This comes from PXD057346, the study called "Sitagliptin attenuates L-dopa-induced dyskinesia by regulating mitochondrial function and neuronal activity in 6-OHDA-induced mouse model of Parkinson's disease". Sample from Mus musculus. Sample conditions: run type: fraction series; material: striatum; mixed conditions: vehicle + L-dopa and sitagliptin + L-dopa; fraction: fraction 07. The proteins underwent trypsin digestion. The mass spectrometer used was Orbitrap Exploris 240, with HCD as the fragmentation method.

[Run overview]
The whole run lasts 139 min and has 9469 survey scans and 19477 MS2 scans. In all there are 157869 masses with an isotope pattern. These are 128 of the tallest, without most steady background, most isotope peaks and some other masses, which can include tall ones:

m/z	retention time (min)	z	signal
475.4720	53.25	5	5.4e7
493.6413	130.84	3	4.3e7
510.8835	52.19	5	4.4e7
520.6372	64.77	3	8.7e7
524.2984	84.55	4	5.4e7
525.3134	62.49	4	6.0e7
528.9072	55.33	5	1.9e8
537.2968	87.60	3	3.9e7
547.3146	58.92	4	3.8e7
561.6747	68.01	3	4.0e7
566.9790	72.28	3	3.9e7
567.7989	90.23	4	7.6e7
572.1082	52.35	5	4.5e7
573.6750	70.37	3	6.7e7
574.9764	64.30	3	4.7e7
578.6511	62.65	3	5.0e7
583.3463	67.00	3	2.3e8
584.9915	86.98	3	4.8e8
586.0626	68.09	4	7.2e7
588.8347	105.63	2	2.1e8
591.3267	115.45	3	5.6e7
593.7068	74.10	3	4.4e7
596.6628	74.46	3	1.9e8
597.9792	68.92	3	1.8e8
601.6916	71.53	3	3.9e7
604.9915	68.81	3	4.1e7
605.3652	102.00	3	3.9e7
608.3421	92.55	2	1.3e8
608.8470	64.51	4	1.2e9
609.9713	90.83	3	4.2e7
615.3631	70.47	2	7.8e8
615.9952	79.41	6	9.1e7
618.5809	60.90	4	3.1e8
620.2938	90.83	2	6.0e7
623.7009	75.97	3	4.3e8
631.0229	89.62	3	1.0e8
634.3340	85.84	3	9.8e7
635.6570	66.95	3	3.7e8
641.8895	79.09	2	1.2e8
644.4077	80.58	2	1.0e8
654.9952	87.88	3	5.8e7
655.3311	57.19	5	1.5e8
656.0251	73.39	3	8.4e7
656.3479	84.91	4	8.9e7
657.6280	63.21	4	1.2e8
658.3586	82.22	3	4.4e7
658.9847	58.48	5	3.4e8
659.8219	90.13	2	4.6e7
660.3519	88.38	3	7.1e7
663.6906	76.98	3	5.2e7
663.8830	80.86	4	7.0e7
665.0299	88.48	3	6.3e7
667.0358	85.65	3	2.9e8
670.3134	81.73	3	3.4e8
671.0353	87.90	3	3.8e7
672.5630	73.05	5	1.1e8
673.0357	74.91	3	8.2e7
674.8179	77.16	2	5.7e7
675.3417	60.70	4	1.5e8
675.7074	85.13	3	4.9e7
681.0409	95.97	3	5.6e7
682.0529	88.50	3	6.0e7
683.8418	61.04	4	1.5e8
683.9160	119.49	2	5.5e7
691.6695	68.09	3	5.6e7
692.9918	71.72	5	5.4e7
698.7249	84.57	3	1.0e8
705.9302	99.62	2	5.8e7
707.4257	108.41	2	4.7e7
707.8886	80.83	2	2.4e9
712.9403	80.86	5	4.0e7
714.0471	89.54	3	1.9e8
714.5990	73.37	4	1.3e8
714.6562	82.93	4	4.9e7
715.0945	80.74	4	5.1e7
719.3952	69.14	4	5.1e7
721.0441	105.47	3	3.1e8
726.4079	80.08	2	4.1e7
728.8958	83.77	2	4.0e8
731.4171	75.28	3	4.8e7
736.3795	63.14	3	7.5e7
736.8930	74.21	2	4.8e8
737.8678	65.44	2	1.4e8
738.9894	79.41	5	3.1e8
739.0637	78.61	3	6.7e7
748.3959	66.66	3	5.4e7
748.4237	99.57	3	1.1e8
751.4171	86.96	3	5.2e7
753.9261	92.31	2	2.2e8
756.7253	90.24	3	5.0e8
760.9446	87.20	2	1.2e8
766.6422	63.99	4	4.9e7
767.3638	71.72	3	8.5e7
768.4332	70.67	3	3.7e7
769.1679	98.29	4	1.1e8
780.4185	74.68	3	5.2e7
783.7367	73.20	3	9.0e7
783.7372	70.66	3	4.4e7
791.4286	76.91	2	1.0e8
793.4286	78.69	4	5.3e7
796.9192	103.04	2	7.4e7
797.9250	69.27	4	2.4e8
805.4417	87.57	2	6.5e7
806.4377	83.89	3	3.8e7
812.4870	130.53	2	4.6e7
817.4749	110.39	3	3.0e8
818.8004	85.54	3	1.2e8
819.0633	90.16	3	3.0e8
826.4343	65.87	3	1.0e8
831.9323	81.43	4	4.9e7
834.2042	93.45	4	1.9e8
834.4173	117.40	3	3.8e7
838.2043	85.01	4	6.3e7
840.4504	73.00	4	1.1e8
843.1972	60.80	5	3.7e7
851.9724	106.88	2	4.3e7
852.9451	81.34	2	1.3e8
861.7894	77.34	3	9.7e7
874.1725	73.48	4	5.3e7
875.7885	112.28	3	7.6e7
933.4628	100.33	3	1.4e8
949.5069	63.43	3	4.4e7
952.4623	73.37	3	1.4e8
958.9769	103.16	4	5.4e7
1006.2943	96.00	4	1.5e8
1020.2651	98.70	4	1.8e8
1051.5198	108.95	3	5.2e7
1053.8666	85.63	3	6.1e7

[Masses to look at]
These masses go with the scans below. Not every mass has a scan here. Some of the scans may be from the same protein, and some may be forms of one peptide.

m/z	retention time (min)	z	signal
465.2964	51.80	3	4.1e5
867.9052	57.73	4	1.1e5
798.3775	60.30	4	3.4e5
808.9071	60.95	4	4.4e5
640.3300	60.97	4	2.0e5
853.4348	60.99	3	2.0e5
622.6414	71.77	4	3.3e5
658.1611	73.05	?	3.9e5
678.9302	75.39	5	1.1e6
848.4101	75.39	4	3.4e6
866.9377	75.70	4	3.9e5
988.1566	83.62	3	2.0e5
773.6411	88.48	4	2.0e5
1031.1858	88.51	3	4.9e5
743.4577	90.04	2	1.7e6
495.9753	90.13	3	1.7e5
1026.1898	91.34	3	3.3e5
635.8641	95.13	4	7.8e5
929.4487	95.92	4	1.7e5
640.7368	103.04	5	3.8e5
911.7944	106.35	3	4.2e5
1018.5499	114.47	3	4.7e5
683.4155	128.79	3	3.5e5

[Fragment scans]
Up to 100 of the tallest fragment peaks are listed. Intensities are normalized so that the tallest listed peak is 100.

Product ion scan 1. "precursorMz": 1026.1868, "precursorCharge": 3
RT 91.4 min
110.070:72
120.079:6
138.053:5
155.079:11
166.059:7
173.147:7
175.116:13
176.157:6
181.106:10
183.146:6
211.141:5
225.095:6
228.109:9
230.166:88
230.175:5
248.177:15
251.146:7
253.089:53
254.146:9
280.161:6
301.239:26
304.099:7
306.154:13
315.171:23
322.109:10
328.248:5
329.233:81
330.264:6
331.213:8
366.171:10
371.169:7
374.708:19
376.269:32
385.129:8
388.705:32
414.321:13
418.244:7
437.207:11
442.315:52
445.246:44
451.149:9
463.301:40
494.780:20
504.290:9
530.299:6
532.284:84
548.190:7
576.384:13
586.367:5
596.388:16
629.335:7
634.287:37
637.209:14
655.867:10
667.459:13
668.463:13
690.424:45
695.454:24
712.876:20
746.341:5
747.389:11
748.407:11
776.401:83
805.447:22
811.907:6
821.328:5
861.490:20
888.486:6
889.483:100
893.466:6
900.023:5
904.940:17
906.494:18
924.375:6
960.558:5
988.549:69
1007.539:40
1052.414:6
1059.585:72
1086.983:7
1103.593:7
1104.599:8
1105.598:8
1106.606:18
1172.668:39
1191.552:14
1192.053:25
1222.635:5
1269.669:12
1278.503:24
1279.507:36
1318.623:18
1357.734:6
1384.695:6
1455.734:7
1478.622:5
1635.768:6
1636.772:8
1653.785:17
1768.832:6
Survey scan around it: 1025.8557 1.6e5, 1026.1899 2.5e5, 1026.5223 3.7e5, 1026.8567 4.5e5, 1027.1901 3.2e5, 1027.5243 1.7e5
Fragment annotation: immonium F 120.08; y1 175.12; cleaved tag 230.17; a1 301.24; y2 306.15; b1 329.23; a2 414.32; b2 442.32; b4 596.39; y5 634.29; a5 667.46; a5 iso1 668.46; b5 695.45; y9 1052.41; y11 1278.50; y11 iso1 1279.51; y12 1635.77; y12 iso1 1636.77
Top hit: [+229.1629]-VIPGVPIC[+57.0215]FEVK[+229.1629]PEESSDAQEMR isolated at M+1 (prob. 90%)
Source protein: Neuropeptide Y receptor type 5 (Npy5r, O70342)

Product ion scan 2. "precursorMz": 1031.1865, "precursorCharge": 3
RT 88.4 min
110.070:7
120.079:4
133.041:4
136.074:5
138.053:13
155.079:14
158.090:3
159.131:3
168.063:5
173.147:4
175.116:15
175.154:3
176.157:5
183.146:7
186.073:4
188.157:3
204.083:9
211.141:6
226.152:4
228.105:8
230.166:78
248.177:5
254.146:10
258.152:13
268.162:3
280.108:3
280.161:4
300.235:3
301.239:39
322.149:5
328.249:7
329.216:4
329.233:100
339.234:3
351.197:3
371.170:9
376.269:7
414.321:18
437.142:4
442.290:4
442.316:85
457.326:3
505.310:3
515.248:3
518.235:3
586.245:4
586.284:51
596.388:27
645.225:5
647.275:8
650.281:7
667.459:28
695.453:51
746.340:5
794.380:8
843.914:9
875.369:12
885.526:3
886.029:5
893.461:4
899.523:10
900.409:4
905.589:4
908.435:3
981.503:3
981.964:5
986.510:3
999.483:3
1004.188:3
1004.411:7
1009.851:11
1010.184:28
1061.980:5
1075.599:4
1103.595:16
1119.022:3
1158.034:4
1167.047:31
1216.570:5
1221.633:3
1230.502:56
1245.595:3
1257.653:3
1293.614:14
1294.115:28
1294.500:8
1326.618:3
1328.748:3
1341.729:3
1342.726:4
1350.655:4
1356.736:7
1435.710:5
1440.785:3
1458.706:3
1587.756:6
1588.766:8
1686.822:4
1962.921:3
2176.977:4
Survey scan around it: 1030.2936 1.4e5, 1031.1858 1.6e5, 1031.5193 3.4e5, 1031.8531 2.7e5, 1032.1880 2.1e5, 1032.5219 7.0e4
Fragment annotation: immonium F 120.08; immonium C(cam) 133.04; y1-NH3 158.09; y1 175.12; cleaved tag 230.17; int. PGV 254.15; y2-CH4SO 258.15; int. IPG 268.16; a1 301.24; y2 322.15; b1 329.23; int. PGVP 351.20; int. PIC[+57.0215] 371.17; a2 414.32; int. C[+57.0215]FE 437.14; b2 442.32; y4-CH4SO 515.25; int. PIC[+57.0215]F 518.24; y5-CH4SO 586.28; b4 596.39; int. PEESSD 645.23; int. PIC[+57.0215]FE 647.28; y5 650.28; a5 667.46; b5 695.45; int. PIC[+57.0215]FEV 746.34; y8-CH4SO 875.37; b12++ 899.52; b7 905.59; y9-CH4SO 1004.41; precursor-CH4SO+++ 1009.85; precursor-CH4SO+++ iso1 1010.18; b18++ 1221.63; y11-CH4SO 1230.50; y11 1294.50; b10 1341.73; b10 iso1 1342.73; b11 1440.79; y12-CH4SO 1587.76; y12-CH4SO iso1 1588.77; y13-CH4SO 1686.82; y15-CH4SO 1962.92
Top hit: [+229.1629]-VIPGVPIC[+57.0215]FEVK[+229.1629]PEESSDAQEM[+15.9949]R (prob. 99%)
Source protein: Neuropeptide Y receptor type 5 (Npy5r, O70342)

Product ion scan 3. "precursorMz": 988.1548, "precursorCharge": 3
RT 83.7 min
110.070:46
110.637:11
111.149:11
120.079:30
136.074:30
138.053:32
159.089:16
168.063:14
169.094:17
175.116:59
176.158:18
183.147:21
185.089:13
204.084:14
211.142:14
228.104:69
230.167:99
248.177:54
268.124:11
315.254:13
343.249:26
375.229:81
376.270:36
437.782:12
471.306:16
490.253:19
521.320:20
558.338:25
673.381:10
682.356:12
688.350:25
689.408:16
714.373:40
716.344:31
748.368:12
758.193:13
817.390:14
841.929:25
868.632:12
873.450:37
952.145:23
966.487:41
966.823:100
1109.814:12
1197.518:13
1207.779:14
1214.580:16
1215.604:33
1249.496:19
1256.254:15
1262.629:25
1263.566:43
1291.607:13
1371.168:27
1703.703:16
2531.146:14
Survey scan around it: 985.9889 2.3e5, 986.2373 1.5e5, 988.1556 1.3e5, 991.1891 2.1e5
Fragment annotation: immonium W 159.09; y1 175.12; cleaved tag 230.17; a1 315.25; b1 343.25; y3 375.23; b2 471.31; y4 490.25; b3 558.34; y6 716.34; y7 817.39; b5 873.45; precursor-CH4SO+++ 966.49; precursor-CH4SO+++ iso1 966.82; b8 1215.60
Top hit: [+229.1629]-LQSWENLDQTM[+15.9949]GLNLRTPEDLSR isolated at M+1 (prob. 80%); [+229.1629]-LQSWENLDQTM[+15.9949]GLN[+0.9840]LRTPEDLSR (prob. 5%)
Source protein: Mitotic spindle assembly checkpoint protein MAD1 (Mad1l1, Q9WTX8)

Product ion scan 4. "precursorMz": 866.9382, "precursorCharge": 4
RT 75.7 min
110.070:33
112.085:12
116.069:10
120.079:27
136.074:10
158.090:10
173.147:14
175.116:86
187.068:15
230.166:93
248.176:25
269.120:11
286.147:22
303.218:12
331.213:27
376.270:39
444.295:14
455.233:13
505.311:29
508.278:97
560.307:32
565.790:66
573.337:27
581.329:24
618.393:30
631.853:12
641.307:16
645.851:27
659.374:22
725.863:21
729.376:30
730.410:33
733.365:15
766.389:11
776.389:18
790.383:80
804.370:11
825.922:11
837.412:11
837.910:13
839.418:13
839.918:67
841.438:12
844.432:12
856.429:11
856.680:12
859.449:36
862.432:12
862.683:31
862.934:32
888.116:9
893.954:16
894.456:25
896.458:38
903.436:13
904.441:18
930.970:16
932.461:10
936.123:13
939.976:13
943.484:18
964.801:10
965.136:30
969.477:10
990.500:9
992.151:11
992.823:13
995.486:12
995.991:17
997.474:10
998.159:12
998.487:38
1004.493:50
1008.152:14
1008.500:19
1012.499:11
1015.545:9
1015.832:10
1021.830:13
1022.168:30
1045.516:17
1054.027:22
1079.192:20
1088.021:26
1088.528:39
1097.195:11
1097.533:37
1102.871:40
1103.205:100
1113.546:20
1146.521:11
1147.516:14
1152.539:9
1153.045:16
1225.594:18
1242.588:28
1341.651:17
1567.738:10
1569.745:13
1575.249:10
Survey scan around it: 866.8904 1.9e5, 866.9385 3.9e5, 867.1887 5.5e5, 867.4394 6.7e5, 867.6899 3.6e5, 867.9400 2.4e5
Fragment annotation: immonium R-NH3 112.09; y1-NH3 158.09; y1 175.12; cleaved tag 230.17; y2-NH3 286.15; a1 303.22; b1 331.21; b2 444.30; y9++ 508.28; y5 560.31; y10++ 565.79; b3 573.34; b6++ 581.33; b7++ 645.85; y6 659.37; b8++ 725.86; y13++ 729.38; y7 730.41; b4 733.37; b9++ 790.38; y15++ 837.41; y15++ iso1 837.91; b10++ 839.92; y8-H2O 841.44; y8 859.45; precursor-H2O++++ 862.43; precursor-NH3++++ 862.68; precursor-NH3++++ iso1 862.93; y16++ 893.95; y16++ iso1 894.46; b11++ 896.46; b12-H2O++ 930.97; b20+++ 936.12; b12++ 939.98; y17++ 943.48; y23+++ 964.80; y23+++ iso1 965.14; b13-H2O++ 995.49; b13-H2O++ iso1 995.99; b22+++ 998.16; b22+++ iso1 998.49; b13++ 1004.49; y9 1015.55; b23+++ 1021.83; b23+++ iso1 1022.17; y25+++ 1045.52; b14++ 1054.03; y19++ 1088.02; y19++ iso1 1088.53; b25+++ 1097.53; y10-NH3 1113.55; y20++ 1152.54; y20++ iso1 1153.05; b17++ 1225.59; y11-NH3 1242.59; y12-NH3 1341.65
Top hit: [+229.1629]-TLEC[+57.0215]AK[+229.1629]EC[+57.0215]EVLSEVVEDREAVSAVQR (prob. 99%)
Source protein: Serine dehydratase-like (Sdsl, Q8R238)

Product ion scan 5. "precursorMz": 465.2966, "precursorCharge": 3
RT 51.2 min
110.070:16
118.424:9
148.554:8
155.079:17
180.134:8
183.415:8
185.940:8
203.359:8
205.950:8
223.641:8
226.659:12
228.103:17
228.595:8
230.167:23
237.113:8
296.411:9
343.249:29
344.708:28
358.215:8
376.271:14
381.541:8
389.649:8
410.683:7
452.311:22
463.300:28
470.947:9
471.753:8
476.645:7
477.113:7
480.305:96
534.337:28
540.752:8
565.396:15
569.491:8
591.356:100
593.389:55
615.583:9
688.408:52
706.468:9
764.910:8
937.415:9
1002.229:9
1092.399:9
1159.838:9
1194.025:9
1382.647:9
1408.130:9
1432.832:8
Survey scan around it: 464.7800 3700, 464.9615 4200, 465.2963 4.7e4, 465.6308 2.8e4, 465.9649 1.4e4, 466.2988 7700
Fragment annotation: immonium H 110.07; int. PG 155.08; y2-NH3++ 223.64; cleaved tag 230.17; b1 343.25; y5++ 344.71; y1 376.27; a2 452.31; y2 463.30; b2 480.31; y3 534.34; a3 565.40; y4 591.36; b3 593.39; y5 688.41; b4 706.47
Top hit: [+229.1629]-LHLLPGASK[+229.1629] (prob. 99%)
Source protein: Rabphilin-3A (Rph3a, P47708) (or a close relative)

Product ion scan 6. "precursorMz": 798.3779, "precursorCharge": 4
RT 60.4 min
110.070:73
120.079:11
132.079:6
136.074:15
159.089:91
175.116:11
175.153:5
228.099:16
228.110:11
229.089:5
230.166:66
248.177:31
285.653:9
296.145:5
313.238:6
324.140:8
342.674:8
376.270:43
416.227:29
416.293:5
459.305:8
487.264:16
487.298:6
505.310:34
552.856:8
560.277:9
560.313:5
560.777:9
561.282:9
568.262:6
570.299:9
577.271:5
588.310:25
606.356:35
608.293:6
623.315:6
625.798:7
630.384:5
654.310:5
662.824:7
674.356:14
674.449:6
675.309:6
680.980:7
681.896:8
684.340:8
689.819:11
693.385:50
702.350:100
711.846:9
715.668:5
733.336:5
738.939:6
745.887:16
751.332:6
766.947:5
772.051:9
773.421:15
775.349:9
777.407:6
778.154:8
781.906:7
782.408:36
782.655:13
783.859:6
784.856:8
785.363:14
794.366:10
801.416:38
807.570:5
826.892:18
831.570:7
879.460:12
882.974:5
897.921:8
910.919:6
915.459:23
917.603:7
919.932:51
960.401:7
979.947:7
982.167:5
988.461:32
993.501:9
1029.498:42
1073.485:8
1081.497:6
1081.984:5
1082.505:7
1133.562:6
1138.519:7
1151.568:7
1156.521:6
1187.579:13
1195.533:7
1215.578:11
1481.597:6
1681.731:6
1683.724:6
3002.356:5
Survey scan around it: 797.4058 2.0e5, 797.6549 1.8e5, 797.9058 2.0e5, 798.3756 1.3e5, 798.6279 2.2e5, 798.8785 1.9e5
Fragment annotation: immonium H 110.07; immonium W 159.09; int. NN 229.09; cleaved tag 230.17; int. WH-CO 296.15; int. WH 324.14; y1 376.27; b2 416.23; b3 487.26; y2-H2O 487.30; y2 505.31; a4 560.31; b4-H2O 570.30; b4 588.31; y3 606.36; a5 674.36; b5-H2O 684.34; y4 693.39; b5 702.35; y10++ 711.85; b17+++ 733.34; a6 773.42; b6 801.42; y12++ 826.89; y5 879.46; y13-H2O++ 910.92; b7 915.46; y13++ 919.93; y14-NH3++ 979.95; y14++ 988.46; y6 993.50; b8 1029.50; y15++ 1081.50; y8-H2O 1133.56; y16++ 1138.52; y8 1151.57; b18++ 1156.52; a9 1187.58; y17++ 1195.53; b9 1215.58
Top hit: [+229.1629]-ADATNVNNWHWTERDASNWSTEK[+229.1629] (prob. 99%)
Source protein: Activator of 90 kDa heat shock protein ATPase homolog 1 (Ahsa1, Q8BK64)

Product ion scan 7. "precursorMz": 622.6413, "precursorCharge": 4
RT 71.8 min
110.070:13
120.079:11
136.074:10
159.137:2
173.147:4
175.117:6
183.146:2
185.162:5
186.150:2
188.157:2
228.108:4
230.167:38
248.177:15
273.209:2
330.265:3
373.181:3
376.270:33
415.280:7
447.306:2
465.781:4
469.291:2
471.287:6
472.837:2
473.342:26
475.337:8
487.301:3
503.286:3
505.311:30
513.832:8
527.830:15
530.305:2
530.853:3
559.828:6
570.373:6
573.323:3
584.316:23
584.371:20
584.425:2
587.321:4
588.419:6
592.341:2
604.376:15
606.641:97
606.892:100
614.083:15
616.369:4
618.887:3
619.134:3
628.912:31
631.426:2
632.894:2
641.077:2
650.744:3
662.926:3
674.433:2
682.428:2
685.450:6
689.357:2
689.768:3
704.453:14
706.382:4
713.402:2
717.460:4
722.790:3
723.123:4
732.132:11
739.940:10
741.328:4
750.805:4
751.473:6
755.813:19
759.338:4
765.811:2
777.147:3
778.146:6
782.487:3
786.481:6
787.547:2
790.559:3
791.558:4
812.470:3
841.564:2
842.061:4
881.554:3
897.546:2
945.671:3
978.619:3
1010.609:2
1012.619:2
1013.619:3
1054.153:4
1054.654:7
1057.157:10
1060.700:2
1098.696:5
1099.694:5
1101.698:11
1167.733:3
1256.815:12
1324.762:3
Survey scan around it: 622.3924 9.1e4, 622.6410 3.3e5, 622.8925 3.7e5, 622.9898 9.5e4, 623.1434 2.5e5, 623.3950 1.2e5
Fragment annotation: cleaved tag 230.17; y1 376.27; b3-CH4SO 469.29; y4++ 473.34; y2 475.34; b5++ 503.29; y5++ 530.85; b6++ 559.83; b4-CH4SO 584.32; int. K[+229.1629]II 584.43; y3 588.42; precursor-CH4SO++++ 606.64; precursor-CH4SO++++ iso1 606.89; y10+++ 614.08; b7++ 616.37; y7++ 628.91; y8++ 685.45; y13+++ 704.45; int. PVDK[+229.1629]L 782.49; int. PVDK[+229.1629]LV 881.55; y4 945.67; b6-CH4SO 1054.65; y5 1060.70; b7-CH4SO 1167.73; y7 1256.82
Top hit: [+229.1629]-M[+15.9949]GVDK[+229.1629]IIPVDK[+229.1629]LVK[+229.1629] (prob. 99%)
Source protein: Microtubule-associated protein RP/EB family member 1 (Mapre1, Q61166)

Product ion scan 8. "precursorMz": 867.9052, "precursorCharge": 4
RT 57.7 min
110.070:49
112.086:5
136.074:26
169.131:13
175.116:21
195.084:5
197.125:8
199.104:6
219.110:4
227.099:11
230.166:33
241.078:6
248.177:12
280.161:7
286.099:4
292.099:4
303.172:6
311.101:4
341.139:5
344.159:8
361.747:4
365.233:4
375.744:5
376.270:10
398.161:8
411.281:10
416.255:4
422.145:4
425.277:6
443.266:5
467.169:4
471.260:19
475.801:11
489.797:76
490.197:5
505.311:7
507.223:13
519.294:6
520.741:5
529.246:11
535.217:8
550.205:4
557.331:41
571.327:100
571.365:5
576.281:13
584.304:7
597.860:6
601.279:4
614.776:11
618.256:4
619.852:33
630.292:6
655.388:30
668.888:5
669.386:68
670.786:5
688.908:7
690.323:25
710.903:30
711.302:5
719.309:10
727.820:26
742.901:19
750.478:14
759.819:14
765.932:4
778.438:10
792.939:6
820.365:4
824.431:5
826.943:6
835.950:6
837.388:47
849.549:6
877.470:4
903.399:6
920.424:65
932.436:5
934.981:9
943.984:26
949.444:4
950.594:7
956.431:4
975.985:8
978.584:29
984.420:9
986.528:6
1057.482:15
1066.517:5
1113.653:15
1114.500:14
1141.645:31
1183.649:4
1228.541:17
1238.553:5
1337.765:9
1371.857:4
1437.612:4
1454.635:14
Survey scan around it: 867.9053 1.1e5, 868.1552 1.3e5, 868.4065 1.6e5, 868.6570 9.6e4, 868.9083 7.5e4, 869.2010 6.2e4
Fragment annotation: immonium H 110.07; immonium R-NH3 112.09; immonium Y 136.07; int. PV-CO 169.13; y1 175.12; int. GH 195.08; int. PV 197.13; int. PE-CO 199.10; int. PE 227.10; cleaved tag 230.17; y2 303.17; int. M[+15.9949]Y 311.10; int. PEN 341.14; int. PVM[+15.9949] 344.16; a1 365.23; b2++ 375.74; int. PENG 398.16; y3 416.26; int. FNC[+57.0215] 422.15; b3++ 425.28; int. YSTD 467.17; b4++ 489.80; int. PENGH 535.22; b5++ 571.33; y4 576.28; b6++ 619.85; b7++ 669.39; y5 690.32; y12-CH4SO++ 727.82; b8++ 742.90; b2 750.48; y12++ 759.82; y6-NH3 820.37; b9++ 824.43; y6 837.39; b3 849.55; y7-CH4SO 920.42; a4 950.59; b12++ 975.99; b4 978.58; y7 984.42; y8-CH4SO 1057.48; a5 1113.65; y9-CH4SO 1114.50; b5 1141.65; y10-CH4SO 1228.54; b7 1337.77; y12-CH4SO 1454.64
Top hit: [+229.1629]-YK[+229.1629]VEYPVM[+15.9949]YSTDPENGHM[+15.9949]FNC[+57.0215]IQR (prob. 99%)
Source protein: Glutathione S-transferase 3, mitochondrial (Mgst3, Q9CPU4)

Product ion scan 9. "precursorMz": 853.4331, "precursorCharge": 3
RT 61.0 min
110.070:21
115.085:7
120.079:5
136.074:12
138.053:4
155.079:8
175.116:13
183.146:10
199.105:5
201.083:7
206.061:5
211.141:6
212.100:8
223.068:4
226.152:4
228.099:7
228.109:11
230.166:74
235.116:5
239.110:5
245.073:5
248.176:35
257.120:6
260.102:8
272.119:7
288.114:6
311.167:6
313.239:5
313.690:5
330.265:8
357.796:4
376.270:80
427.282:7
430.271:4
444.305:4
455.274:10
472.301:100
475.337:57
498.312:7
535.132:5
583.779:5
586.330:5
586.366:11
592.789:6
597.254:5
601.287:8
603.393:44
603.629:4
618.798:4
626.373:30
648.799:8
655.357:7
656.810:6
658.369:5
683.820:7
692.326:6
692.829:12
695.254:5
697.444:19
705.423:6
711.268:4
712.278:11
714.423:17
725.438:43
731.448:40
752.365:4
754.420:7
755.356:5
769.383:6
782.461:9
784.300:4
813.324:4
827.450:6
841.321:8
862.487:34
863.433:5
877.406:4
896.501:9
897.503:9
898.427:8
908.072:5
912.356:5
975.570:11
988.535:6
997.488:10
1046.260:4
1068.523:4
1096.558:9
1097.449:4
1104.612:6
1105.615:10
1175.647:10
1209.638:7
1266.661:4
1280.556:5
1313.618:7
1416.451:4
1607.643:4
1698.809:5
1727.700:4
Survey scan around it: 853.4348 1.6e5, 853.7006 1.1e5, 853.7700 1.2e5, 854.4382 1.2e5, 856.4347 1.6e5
Fragment annotation: int. PG 155.08; int. EA 201.08; int. NP 212.10; cleaved tag 230.17; int. DE 245.07; int. QQ 257.12; int. MQ 260.10; int. EAA 272.12; int. PGVG 311.17; b4++ 313.69; a1 330.27; y1 376.27; a2 444.31; b2-NH3 455.27; b2 472.30; y2 475.34; b10-NH3++ 583.78; y3-NH3 586.37; y3 603.39; b4 626.37; b11++ 656.81; b12-NH3++ 683.82; b12++ 692.33; a5 697.44; y4-NH3 714.42; b5 725.44; y4 731.45; b6 782.46; y5 862.49; b7 896.50; b7 iso1 897.50; y6 975.57; y7 1104.61; y8 1175.65
Top hit: K[+229.1629]NPGVGNGDDEAAELMQQVK[+229.1629] (prob. 99%)
Source protein: Microtubule-associated protein RP/EB family member 1 (Mapre1, Q61166)

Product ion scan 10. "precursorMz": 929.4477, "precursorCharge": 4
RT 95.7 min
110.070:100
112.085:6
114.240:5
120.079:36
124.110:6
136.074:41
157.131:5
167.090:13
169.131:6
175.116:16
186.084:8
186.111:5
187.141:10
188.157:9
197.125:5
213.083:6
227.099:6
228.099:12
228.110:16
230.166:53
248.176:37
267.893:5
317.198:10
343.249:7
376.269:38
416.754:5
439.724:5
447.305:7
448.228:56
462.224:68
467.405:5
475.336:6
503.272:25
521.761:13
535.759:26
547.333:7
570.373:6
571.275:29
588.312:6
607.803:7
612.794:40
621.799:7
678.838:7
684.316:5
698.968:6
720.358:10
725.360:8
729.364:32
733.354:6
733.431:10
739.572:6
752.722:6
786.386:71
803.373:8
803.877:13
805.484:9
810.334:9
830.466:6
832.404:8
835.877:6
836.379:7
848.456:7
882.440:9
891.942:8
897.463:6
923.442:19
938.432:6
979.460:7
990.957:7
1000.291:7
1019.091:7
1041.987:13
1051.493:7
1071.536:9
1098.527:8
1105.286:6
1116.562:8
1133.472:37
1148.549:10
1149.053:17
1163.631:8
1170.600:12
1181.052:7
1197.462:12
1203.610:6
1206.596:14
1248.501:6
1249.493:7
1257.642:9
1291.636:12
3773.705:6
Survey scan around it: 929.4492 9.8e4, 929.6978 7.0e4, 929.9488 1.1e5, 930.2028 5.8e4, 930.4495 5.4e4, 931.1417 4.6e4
Fragment annotation: immonium H 110.07; immonium R-NH3 112.09; immonium F 120.08; y1 175.12; cleaved tag 230.17; b1 317.20; b6++ 462.22; b2 503.27; b7++ 535.76; b8++ 571.28; int. DK[+229.1629]N[+0.9840] 588.31; b9-H2O++ 612.79; b9++ 621.80; b4 729.36; int. FIDK[+229.1629] 733.43; b5 786.39; y26++++ 803.88; b6 923.44; y10-CH4SO 1133.47; y10 1197.46; y11-CH4SO 1248.50
Top hit: [+229.1629]-SWPEGHFATITLTFIDK[+229.1629]N[+0.9840]GETELC[+57.0215]M[+15.9949]EGR (prob. 85%)
Source protein: Activator of 90 kDa heat shock protein ATPase homolog 1 (Ahsa1, Q8BK64)

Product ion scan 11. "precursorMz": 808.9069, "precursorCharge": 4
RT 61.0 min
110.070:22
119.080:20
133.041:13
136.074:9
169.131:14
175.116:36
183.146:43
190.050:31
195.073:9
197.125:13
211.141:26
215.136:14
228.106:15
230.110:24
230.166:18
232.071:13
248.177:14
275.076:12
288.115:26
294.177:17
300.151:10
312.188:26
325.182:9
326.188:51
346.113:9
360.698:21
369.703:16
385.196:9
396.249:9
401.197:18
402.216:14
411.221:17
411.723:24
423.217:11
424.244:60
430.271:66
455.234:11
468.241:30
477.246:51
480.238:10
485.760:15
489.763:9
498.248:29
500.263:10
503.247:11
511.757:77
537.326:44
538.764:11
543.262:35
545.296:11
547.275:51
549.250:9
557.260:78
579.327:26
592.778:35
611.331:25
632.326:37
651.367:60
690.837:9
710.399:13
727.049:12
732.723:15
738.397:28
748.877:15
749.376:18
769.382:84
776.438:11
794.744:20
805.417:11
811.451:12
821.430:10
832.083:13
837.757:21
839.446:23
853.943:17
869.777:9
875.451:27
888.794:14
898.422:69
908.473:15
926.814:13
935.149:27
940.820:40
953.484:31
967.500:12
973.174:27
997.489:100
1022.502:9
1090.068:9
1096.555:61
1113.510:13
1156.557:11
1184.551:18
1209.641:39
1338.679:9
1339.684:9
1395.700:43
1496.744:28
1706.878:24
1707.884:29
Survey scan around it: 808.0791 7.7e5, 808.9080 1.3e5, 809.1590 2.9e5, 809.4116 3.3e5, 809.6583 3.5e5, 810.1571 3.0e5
Fragment annotation: immonium H 110.07; immonium C(cam) 133.04; y1 175.12; int. PL-CO 183.15; int. IT-H2O 197.13; int. PL 211.14; int. IT 215.14; int. TQ 230.11; cleaved tag 230.17; int. C[+57.0215]A 232.07; int. NC[+57.0215] 275.08; int. TGE 288.12; int. PLT-H2O 294.18; int. GEL 300.15; int. PLT 312.19; b4++ 326.19; int. NC[+57.0215]A 346.11; b5-H2O++ 360.70; b5++ 369.70; y7++ 385.20; a2 396.25; int. LTGE 401.20; b6-H2O++ 411.22; b2 424.24; y4 430.27; b7-H2O++ 468.24; b7++ 477.25; int. PLTGE 498.25; b3 537.33; y5 545.30; b8++ 557.26; b9++ 592.78; int. PLTGEL 611.33; y6 632.33; b4 651.37; b11-H2O++ 690.84; a5 710.40; b5 738.40; y14++ 748.88; y14++ iso1 749.38; y7 769.38; y15++ 805.42; a6 811.45; b6-H2O 821.43; b6 839.45; y16++ 853.94; y8 898.42; b7 953.48; y9 997.49; y10 1096.56; b8 1113.51; a9 1156.56; b9 1184.55; y11 1209.64; y12 1338.68; y12 iso1 1339.68; y13 1395.70; y14 1496.74; y16 1706.88; y16 iso1 1707.88
Top hit: [+229.1629]-GHLNSTNC[+57.0215]AITQPLTGELVVEHSDAAIR (prob. 99%)
Source protein: Vacuolar protein sorting-associated protein 26C (Vps26c, O35075)

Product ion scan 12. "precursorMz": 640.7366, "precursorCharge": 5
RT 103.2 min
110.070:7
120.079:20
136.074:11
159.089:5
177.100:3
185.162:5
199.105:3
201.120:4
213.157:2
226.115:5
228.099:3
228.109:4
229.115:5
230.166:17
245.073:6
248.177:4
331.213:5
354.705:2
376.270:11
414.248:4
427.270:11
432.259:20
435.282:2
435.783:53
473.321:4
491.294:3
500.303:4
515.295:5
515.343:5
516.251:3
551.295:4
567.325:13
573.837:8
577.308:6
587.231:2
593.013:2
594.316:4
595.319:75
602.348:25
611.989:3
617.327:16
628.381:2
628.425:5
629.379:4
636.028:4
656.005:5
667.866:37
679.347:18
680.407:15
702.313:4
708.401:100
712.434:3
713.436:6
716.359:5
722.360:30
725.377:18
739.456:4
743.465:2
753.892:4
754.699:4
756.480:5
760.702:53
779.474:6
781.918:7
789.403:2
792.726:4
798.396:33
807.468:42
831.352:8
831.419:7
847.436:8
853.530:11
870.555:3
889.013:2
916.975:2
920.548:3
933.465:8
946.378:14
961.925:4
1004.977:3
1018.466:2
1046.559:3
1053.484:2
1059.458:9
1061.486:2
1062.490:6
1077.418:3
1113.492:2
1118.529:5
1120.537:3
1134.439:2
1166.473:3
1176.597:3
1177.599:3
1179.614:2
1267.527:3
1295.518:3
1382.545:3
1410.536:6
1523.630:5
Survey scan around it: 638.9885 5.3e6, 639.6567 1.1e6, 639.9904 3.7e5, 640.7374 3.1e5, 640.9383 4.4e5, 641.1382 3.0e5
Fragment annotation: immonium F 120.08; immonium Y 136.07; int. LV-CO 185.16; int. LD-CO 201.12; int. LV 213.16; int. PQ 226.12; int. LD 229.12; cleaved tag 230.17; int. DE 245.07; b1 331.21; y1 376.27; b2-H2O 414.25; y5-NH3++ 427.27; b2 432.26; y5++ 435.78; y6-H2O++ 491.29; y6++ 500.30; y2-NH3 515.34; int. DRML 516.25; a3 567.33; y7++ 573.84; b3-H2O 577.31; b3 595.32; y8++ 602.35; y13+++ 617.33; y3-NH3 628.43; y9++ 667.87; y15+++ 679.35; a4 680.41; b4 708.40; y16+++ 722.36; y10++ 725.38; b11++ 753.89; y4-NH3 756.48; y17+++ 760.70; a5 779.47; y11++ 781.92; y18+++ 798.40; b5 807.47; y19+++ 831.42; y12++ 847.44; y5-NH3 853.53; y5 870.56; y13-NH3++ 916.98; b6 920.55; b14++ 933.47
Top hit: [+229.1629]-TTYLVLDEADRMLDMGFEPQIRK[+229.1629] (prob. 99%)
Source protein: Probable ATP-dependent RNA helicase DDX5 (Ddx5, Q61656)

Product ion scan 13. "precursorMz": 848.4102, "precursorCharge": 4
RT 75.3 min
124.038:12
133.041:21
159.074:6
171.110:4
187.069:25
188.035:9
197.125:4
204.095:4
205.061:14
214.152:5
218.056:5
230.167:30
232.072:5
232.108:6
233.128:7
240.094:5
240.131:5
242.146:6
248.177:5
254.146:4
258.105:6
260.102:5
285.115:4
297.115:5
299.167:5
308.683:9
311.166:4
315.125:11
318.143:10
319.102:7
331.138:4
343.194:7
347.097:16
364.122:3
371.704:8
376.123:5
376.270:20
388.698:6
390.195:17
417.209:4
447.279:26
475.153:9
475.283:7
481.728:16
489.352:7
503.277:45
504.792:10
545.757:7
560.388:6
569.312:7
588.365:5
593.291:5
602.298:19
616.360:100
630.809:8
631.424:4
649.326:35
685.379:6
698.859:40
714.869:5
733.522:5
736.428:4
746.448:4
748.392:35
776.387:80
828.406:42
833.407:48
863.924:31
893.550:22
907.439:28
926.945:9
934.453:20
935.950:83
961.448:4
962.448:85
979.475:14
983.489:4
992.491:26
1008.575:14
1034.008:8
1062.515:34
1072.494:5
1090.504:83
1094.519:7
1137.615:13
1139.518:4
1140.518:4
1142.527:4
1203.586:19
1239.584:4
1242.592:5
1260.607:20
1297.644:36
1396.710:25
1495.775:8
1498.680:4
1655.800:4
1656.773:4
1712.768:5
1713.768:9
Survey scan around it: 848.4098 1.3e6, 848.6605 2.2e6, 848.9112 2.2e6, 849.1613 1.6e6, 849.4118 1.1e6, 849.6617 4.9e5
Fragment annotation: immonium C(cam) 133.04; int. SA 159.07; int. LG 171.11; int. GE 187.07; int. GM[+15.9949] 205.06; int. QL-CO 214.15; int. C[+57.0215]G 218.06; cleaved tag 230.17; int. AC[+57.0215] 232.07; int. C[+57.0215]V-CO 232.11; int. EQ-H2O 240.09; int. QL 242.15; int. EQ 258.11; int. C[+57.0215]V 260.10; int. GEQ-H2O 297.12; int. QLG 299.17; int. GEQ 315.13; int. LGM[+15.9949] 318.14; int. SAC[+57.0215] 319.10; int. LC[+57.0215]G 331.14; int. C[+57.0215]GE 347.10; int. GSAC[+57.0215] 376.12; y1 376.27; b1 390.20; y3++ 447.28; int. C[+57.0215]GEQ 475.15; a2 475.28; b2 503.28; y4++ 504.79; y5++ 569.31; a3 588.37; b3 616.36; y6++ 649.33; y7++ 698.86; y2 733.52; y8++ 748.39; b4 776.39; y9++ 828.41; b5 833.41; y10++ 863.92; y3 893.55; y11++ 907.44; y12-H2O++ 926.95; a6 934.45; y12++ 935.95; b6 962.45; y13-H2O++ 983.49; y13++ 992.49; y4 1008.58; a7 1062.52; b7-H2O 1072.49; b7 1090.50; y15++ 1094.52; y5 1137.62; b8 1203.59; b9-H2O 1242.59; b9 1260.61; y6 1297.64; y7 1396.71; y8 1495.78; y9 1655.80
Top hit: [+229.1629]-C[+57.0215]ILC[+57.0215]GEQLGM[+15.9949]LGSAC[+57.0215]VVC[+57.0215]EDC[+57.0215]K[+229.1629]K[+229.1629] (prob. 99%)
Source protein: Rabphilin-3A (Rph3a, P47708)

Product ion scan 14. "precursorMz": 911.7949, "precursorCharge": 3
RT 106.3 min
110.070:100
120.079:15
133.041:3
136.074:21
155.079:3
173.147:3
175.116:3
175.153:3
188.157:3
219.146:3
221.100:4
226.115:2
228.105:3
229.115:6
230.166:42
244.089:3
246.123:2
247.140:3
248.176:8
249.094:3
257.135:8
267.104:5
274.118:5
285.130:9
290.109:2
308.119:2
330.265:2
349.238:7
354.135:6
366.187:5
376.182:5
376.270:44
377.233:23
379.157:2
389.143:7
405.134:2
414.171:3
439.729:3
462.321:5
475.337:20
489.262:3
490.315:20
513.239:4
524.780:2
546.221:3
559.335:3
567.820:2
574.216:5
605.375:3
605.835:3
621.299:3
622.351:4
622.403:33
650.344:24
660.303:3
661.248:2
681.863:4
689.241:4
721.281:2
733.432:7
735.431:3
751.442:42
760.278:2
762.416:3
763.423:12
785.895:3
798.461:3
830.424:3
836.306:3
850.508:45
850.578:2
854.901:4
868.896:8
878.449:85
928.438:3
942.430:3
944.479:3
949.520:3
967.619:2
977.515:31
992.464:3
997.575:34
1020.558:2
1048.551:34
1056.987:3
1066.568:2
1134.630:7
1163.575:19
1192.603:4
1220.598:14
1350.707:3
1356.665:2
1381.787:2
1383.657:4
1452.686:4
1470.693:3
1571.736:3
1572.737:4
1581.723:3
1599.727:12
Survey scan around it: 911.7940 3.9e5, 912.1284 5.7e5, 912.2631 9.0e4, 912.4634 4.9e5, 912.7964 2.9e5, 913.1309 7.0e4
Fragment annotation: immonium H 110.07; immonium F 120.08; immonium C(cam) 133.04; immonium Y 136.07; int. FV-CO 219.15; int. LD 229.12; cleaved tag 230.17; int. AN[+0.9840]G 244.09; int. IC[+57.0215]-CO 246.12; int. FV 247.14; int. EH-H2O 249.09; int. HF-CO 257.14; int. EH 267.10; int. IC[+57.0215] 274.12; int. HF 285.13; int. GYS-H2O 290.11; int. GYS 308.12; a1 349.24; int. SEH 354.14; int. FVE 376.18; y1 376.27; b1 377.23; int. C[+57.0215]LD 389.14; int. EHF 414.17; a2 462.32; y2 475.34; b2 490.32; int. EHFV 513.24; y7++ 567.82; y3-NH3 605.38; a3 622.35; y3 622.40; b3 650.34; y4-H2O 733.43; a4 735.43; y4 751.44; b4 763.42; y11++ 785.90; y5 850.51; b13++ 868.90; b5 878.45; b14++ 942.43; a6 949.52; b6 977.52; y6 997.58; a7 1020.56; b7 1048.55; y7 1134.63; b8 1163.58; a9 1192.60; b9 1220.60; y9 1350.71; b10 1383.66; b11-H2O 1452.69; b11 1470.69; a12 1571.74; a12 iso1 1572.74; b12-H2O 1581.72; b12 1599.73
Top hit: [+229.1629]-FIC[+57.0215]LDVAN[+0.9840]GYSEHFVEFVK[+229.1629] (prob. 99%)
Source protein: GMP reductase 1 (Gmpr, Q9DCZ1)

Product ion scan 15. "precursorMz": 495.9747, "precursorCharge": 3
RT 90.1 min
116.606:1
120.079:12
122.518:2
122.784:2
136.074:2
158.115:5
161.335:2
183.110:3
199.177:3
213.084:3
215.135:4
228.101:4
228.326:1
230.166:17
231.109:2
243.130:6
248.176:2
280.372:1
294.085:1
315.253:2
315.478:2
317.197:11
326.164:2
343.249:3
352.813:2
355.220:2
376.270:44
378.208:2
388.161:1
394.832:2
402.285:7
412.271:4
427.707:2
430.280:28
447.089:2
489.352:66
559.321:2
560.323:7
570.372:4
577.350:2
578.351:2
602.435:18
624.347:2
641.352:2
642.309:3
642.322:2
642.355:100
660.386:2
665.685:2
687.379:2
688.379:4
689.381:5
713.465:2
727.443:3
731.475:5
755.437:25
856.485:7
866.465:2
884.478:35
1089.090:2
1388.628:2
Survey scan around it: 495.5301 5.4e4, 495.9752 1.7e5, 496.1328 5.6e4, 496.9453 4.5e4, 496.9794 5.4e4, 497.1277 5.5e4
Fragment annotation: int. PD 213.08; int. LE-CO 215.14; cleaved tag 230.17; int. LE 243.13; b1 317.20; int. LPD 326.16; y1 376.27; a2 402.29; b2-H2O 412.27; b2 430.28; y2 489.35; y3 602.44; b4-H2O 624.35; b4 642.36; y4-H2O 713.47; a5 727.44; y4 731.48; b5 755.44; a6 856.49; b6-H2O 866.47; b6 884.48
Top hit: [+229.1629]-SLPDLEILK[+229.1629] (prob. 99%)
Source protein: F-box only protein 4 (Fbxo4, Q8CHQ0)

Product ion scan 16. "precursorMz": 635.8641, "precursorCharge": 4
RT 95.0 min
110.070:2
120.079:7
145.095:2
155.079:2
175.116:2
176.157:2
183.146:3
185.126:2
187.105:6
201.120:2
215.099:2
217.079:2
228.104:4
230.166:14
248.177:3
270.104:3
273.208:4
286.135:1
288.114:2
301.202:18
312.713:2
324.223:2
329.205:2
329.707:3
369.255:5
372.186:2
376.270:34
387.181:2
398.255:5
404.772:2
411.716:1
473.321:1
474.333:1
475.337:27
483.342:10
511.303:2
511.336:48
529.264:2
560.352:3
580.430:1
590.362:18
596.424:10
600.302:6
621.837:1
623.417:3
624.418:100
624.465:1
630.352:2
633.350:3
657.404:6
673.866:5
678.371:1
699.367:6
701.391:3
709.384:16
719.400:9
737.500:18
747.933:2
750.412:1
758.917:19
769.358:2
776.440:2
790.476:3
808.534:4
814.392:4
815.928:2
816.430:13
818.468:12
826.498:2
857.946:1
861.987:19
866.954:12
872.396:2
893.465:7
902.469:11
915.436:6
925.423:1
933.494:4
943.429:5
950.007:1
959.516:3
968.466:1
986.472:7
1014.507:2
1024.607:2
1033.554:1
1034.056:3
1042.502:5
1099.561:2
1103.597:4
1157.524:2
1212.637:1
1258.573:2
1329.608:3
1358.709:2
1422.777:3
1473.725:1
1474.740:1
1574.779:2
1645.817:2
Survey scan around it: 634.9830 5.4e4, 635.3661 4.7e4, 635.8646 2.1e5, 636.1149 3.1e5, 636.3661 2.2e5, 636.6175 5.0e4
Fragment annotation: int. IA 185.13; int. DV-CO 187.11; int. DV 215.10; int. TD 217.08; cleaved tag 230.17; int. ATD-H2O 270.10; a1 273.21; int. DVA 286.14; int. ATD 288.11; b1 301.20; int. PIL 324.22; y1 376.27; int. ATDV 387.18; b2 398.26; y2 475.34; a3 483.34; b3 511.34; y3 590.36; a4 596.42; y9-NH3++ 621.84; b4 624.42; y9++ 630.35; y10++ 673.87; y4-H2O 701.39; y11++ 709.38; y4 719.40; b5 737.50; b13++ 747.93; y12-NH3++ 750.41; y12++ 758.92; b6 808.53; y13++ 816.43; y5 818.47; y14-H2O++ 857.95; b15++ 861.99; y14++ 866.95; y15-H2O++ 893.47; y15++ 902.47; y6 933.49; y16-H2O++ 950.01; b8 1024.61; b18++ 1033.55; b18++ iso1 1034.06; y8 1103.60
Top hit: [+229.1629]-APILIATDVASRGLDVEDVK[+229.1629] (prob. 99%)
Source protein: Probable ATP-dependent RNA helicase DDX5 (Ddx5, Q61656) (or a close relative)

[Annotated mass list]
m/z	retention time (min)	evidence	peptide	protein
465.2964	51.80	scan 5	[+229.1629]-LHLLPGASK[+229.1629]	Rph3a (or a close relative)
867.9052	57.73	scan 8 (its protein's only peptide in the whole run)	[+229.1629]-YK[+229.1629]VEYPVM[+15.9949]YSTDPENGHM[+15.9949]FNC[+57.0215]IQR	Mgst3 (rests on one peptide)
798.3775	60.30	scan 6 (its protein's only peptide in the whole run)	[+229.1629]-ADATNVNNWHWTERDASNWSTEK[+229.1629]	Ahsa1 (rests on one peptide)
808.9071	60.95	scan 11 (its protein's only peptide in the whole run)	[+229.1629]-GHLNSTNC[+57.0215]AITQPLTGELVVEHSDAAIR	Vps26c (rests on one peptide)
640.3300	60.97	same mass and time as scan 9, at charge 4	K[+229.1629]NPGVGNGDDEAAELMQQVK[+229.1629]	Mapre1
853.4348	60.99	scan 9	K[+229.1629]NPGVGNGDDEAAELMQQVK[+229.1629]	Mapre1
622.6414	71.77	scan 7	[+229.1629]-M[+15.9949]GVDK[+229.1629]IIPVDK[+229.1629]LVK[+229.1629]	Mapre1
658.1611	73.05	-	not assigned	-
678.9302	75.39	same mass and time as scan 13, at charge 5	[+229.1629]-C[+57.0215]ILC[+57.0215]GEQLGM[+15.9949]LGSAC[+57.0215]VVC[+57.0215]EDC[+57.0215]K[+229.1629]K[+229.1629]	Rph3a
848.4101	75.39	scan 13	[+229.1629]-C[+57.0215]ILC[+57.0215]GEQLGM[+15.9949]LGSAC[+57.0215]VVC[+57.0215]EDC[+57.0215]K[+229.1629]K[+229.1629]	Rph3a
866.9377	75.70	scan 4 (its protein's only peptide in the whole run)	[+229.1629]-TLEC[+57.0215]AK[+229.1629]EC[+57.0215]EVLSEVVEDREAVSAVQR	Sdsl (rests on one peptide)
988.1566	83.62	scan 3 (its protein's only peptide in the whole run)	[+229.1629]-LQSWENLDQTM[+15.9949]GLNLRTPEDLSR isolated at M+1 (uncertain)	Mad1l1 (rests on one peptide)
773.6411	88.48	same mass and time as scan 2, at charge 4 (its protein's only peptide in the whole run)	[+229.1629]-VIPGVPIC[+57.0215]FEVK[+229.1629]PEESSDAQEM[+15.9949]R	Npy5r (rests on one peptide)
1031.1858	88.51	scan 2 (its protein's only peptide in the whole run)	[+229.1629]-VIPGVPIC[+57.0215]FEVK[+229.1629]PEESSDAQEM[+15.9949]R	Npy5r (rests on one peptide)
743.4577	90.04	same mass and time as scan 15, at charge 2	[+229.1629]-SLPDLEILK[+229.1629]	Fbxo4
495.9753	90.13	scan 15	[+229.1629]-SLPDLEILK[+229.1629]	Fbxo4
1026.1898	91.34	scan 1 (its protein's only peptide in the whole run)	[+229.1629]-VIPGVPIC[+57.0215]FEVK[+229.1629]PEESSDAQEMR isolated at M+1	Npy5r (rests on one peptide)
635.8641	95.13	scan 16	[+229.1629]-APILIATDVASRGLDVEDVK[+229.1629]	Ddx5 (or a close relative)
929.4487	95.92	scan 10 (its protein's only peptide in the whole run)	[+229.1629]-SWPEGHFATITLTFIDK[+229.1629]N[+0.9840]GETELC[+57.0215]M[+15.9949]EGR	Ahsa1 (rests on one peptide)
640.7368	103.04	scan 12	[+229.1629]-TTYLVLDEADRMLDMGFEPQIRK[+229.1629]	Ddx5
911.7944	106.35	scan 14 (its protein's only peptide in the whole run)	[+229.1629]-FIC[+57.0215]LDVAN[+0.9840]GYSEHFVEFVK[+229.1629]	Gmpr (rests on one peptide)
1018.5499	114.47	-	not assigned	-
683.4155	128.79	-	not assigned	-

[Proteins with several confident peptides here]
- Scans 5 and 13: 2 peptides of Rabphilin-3A (Rph3a, P47708). These scans cover residues 94-116 and 421-429 of its 681 residues. 1 of the peptides could also come from a close relative.
- Scans 6 and 10: 2 peptides of Activator of 90 kDa heat shock protein ATPase homolog 1 (Ahsa1, Q8BK64). These scans cover residues 17-39 and 278-305 of its 338 residues.
- Scans 7 and 9: 2 peptides of Microtubule-associated protein RP/EB family member 1 (Mapre1, Q61166). These scans cover residues 85-98 and 182-201 of its 268 residues.
- Scans 12 and 16: 2 peptides of Probable ATP-dependent RNA helicase DDX5 (Ddx5, Q61656). These scans cover residues 242-264 and 392-411 of its 614 residues. 1 of the peptides could also come from a close relative.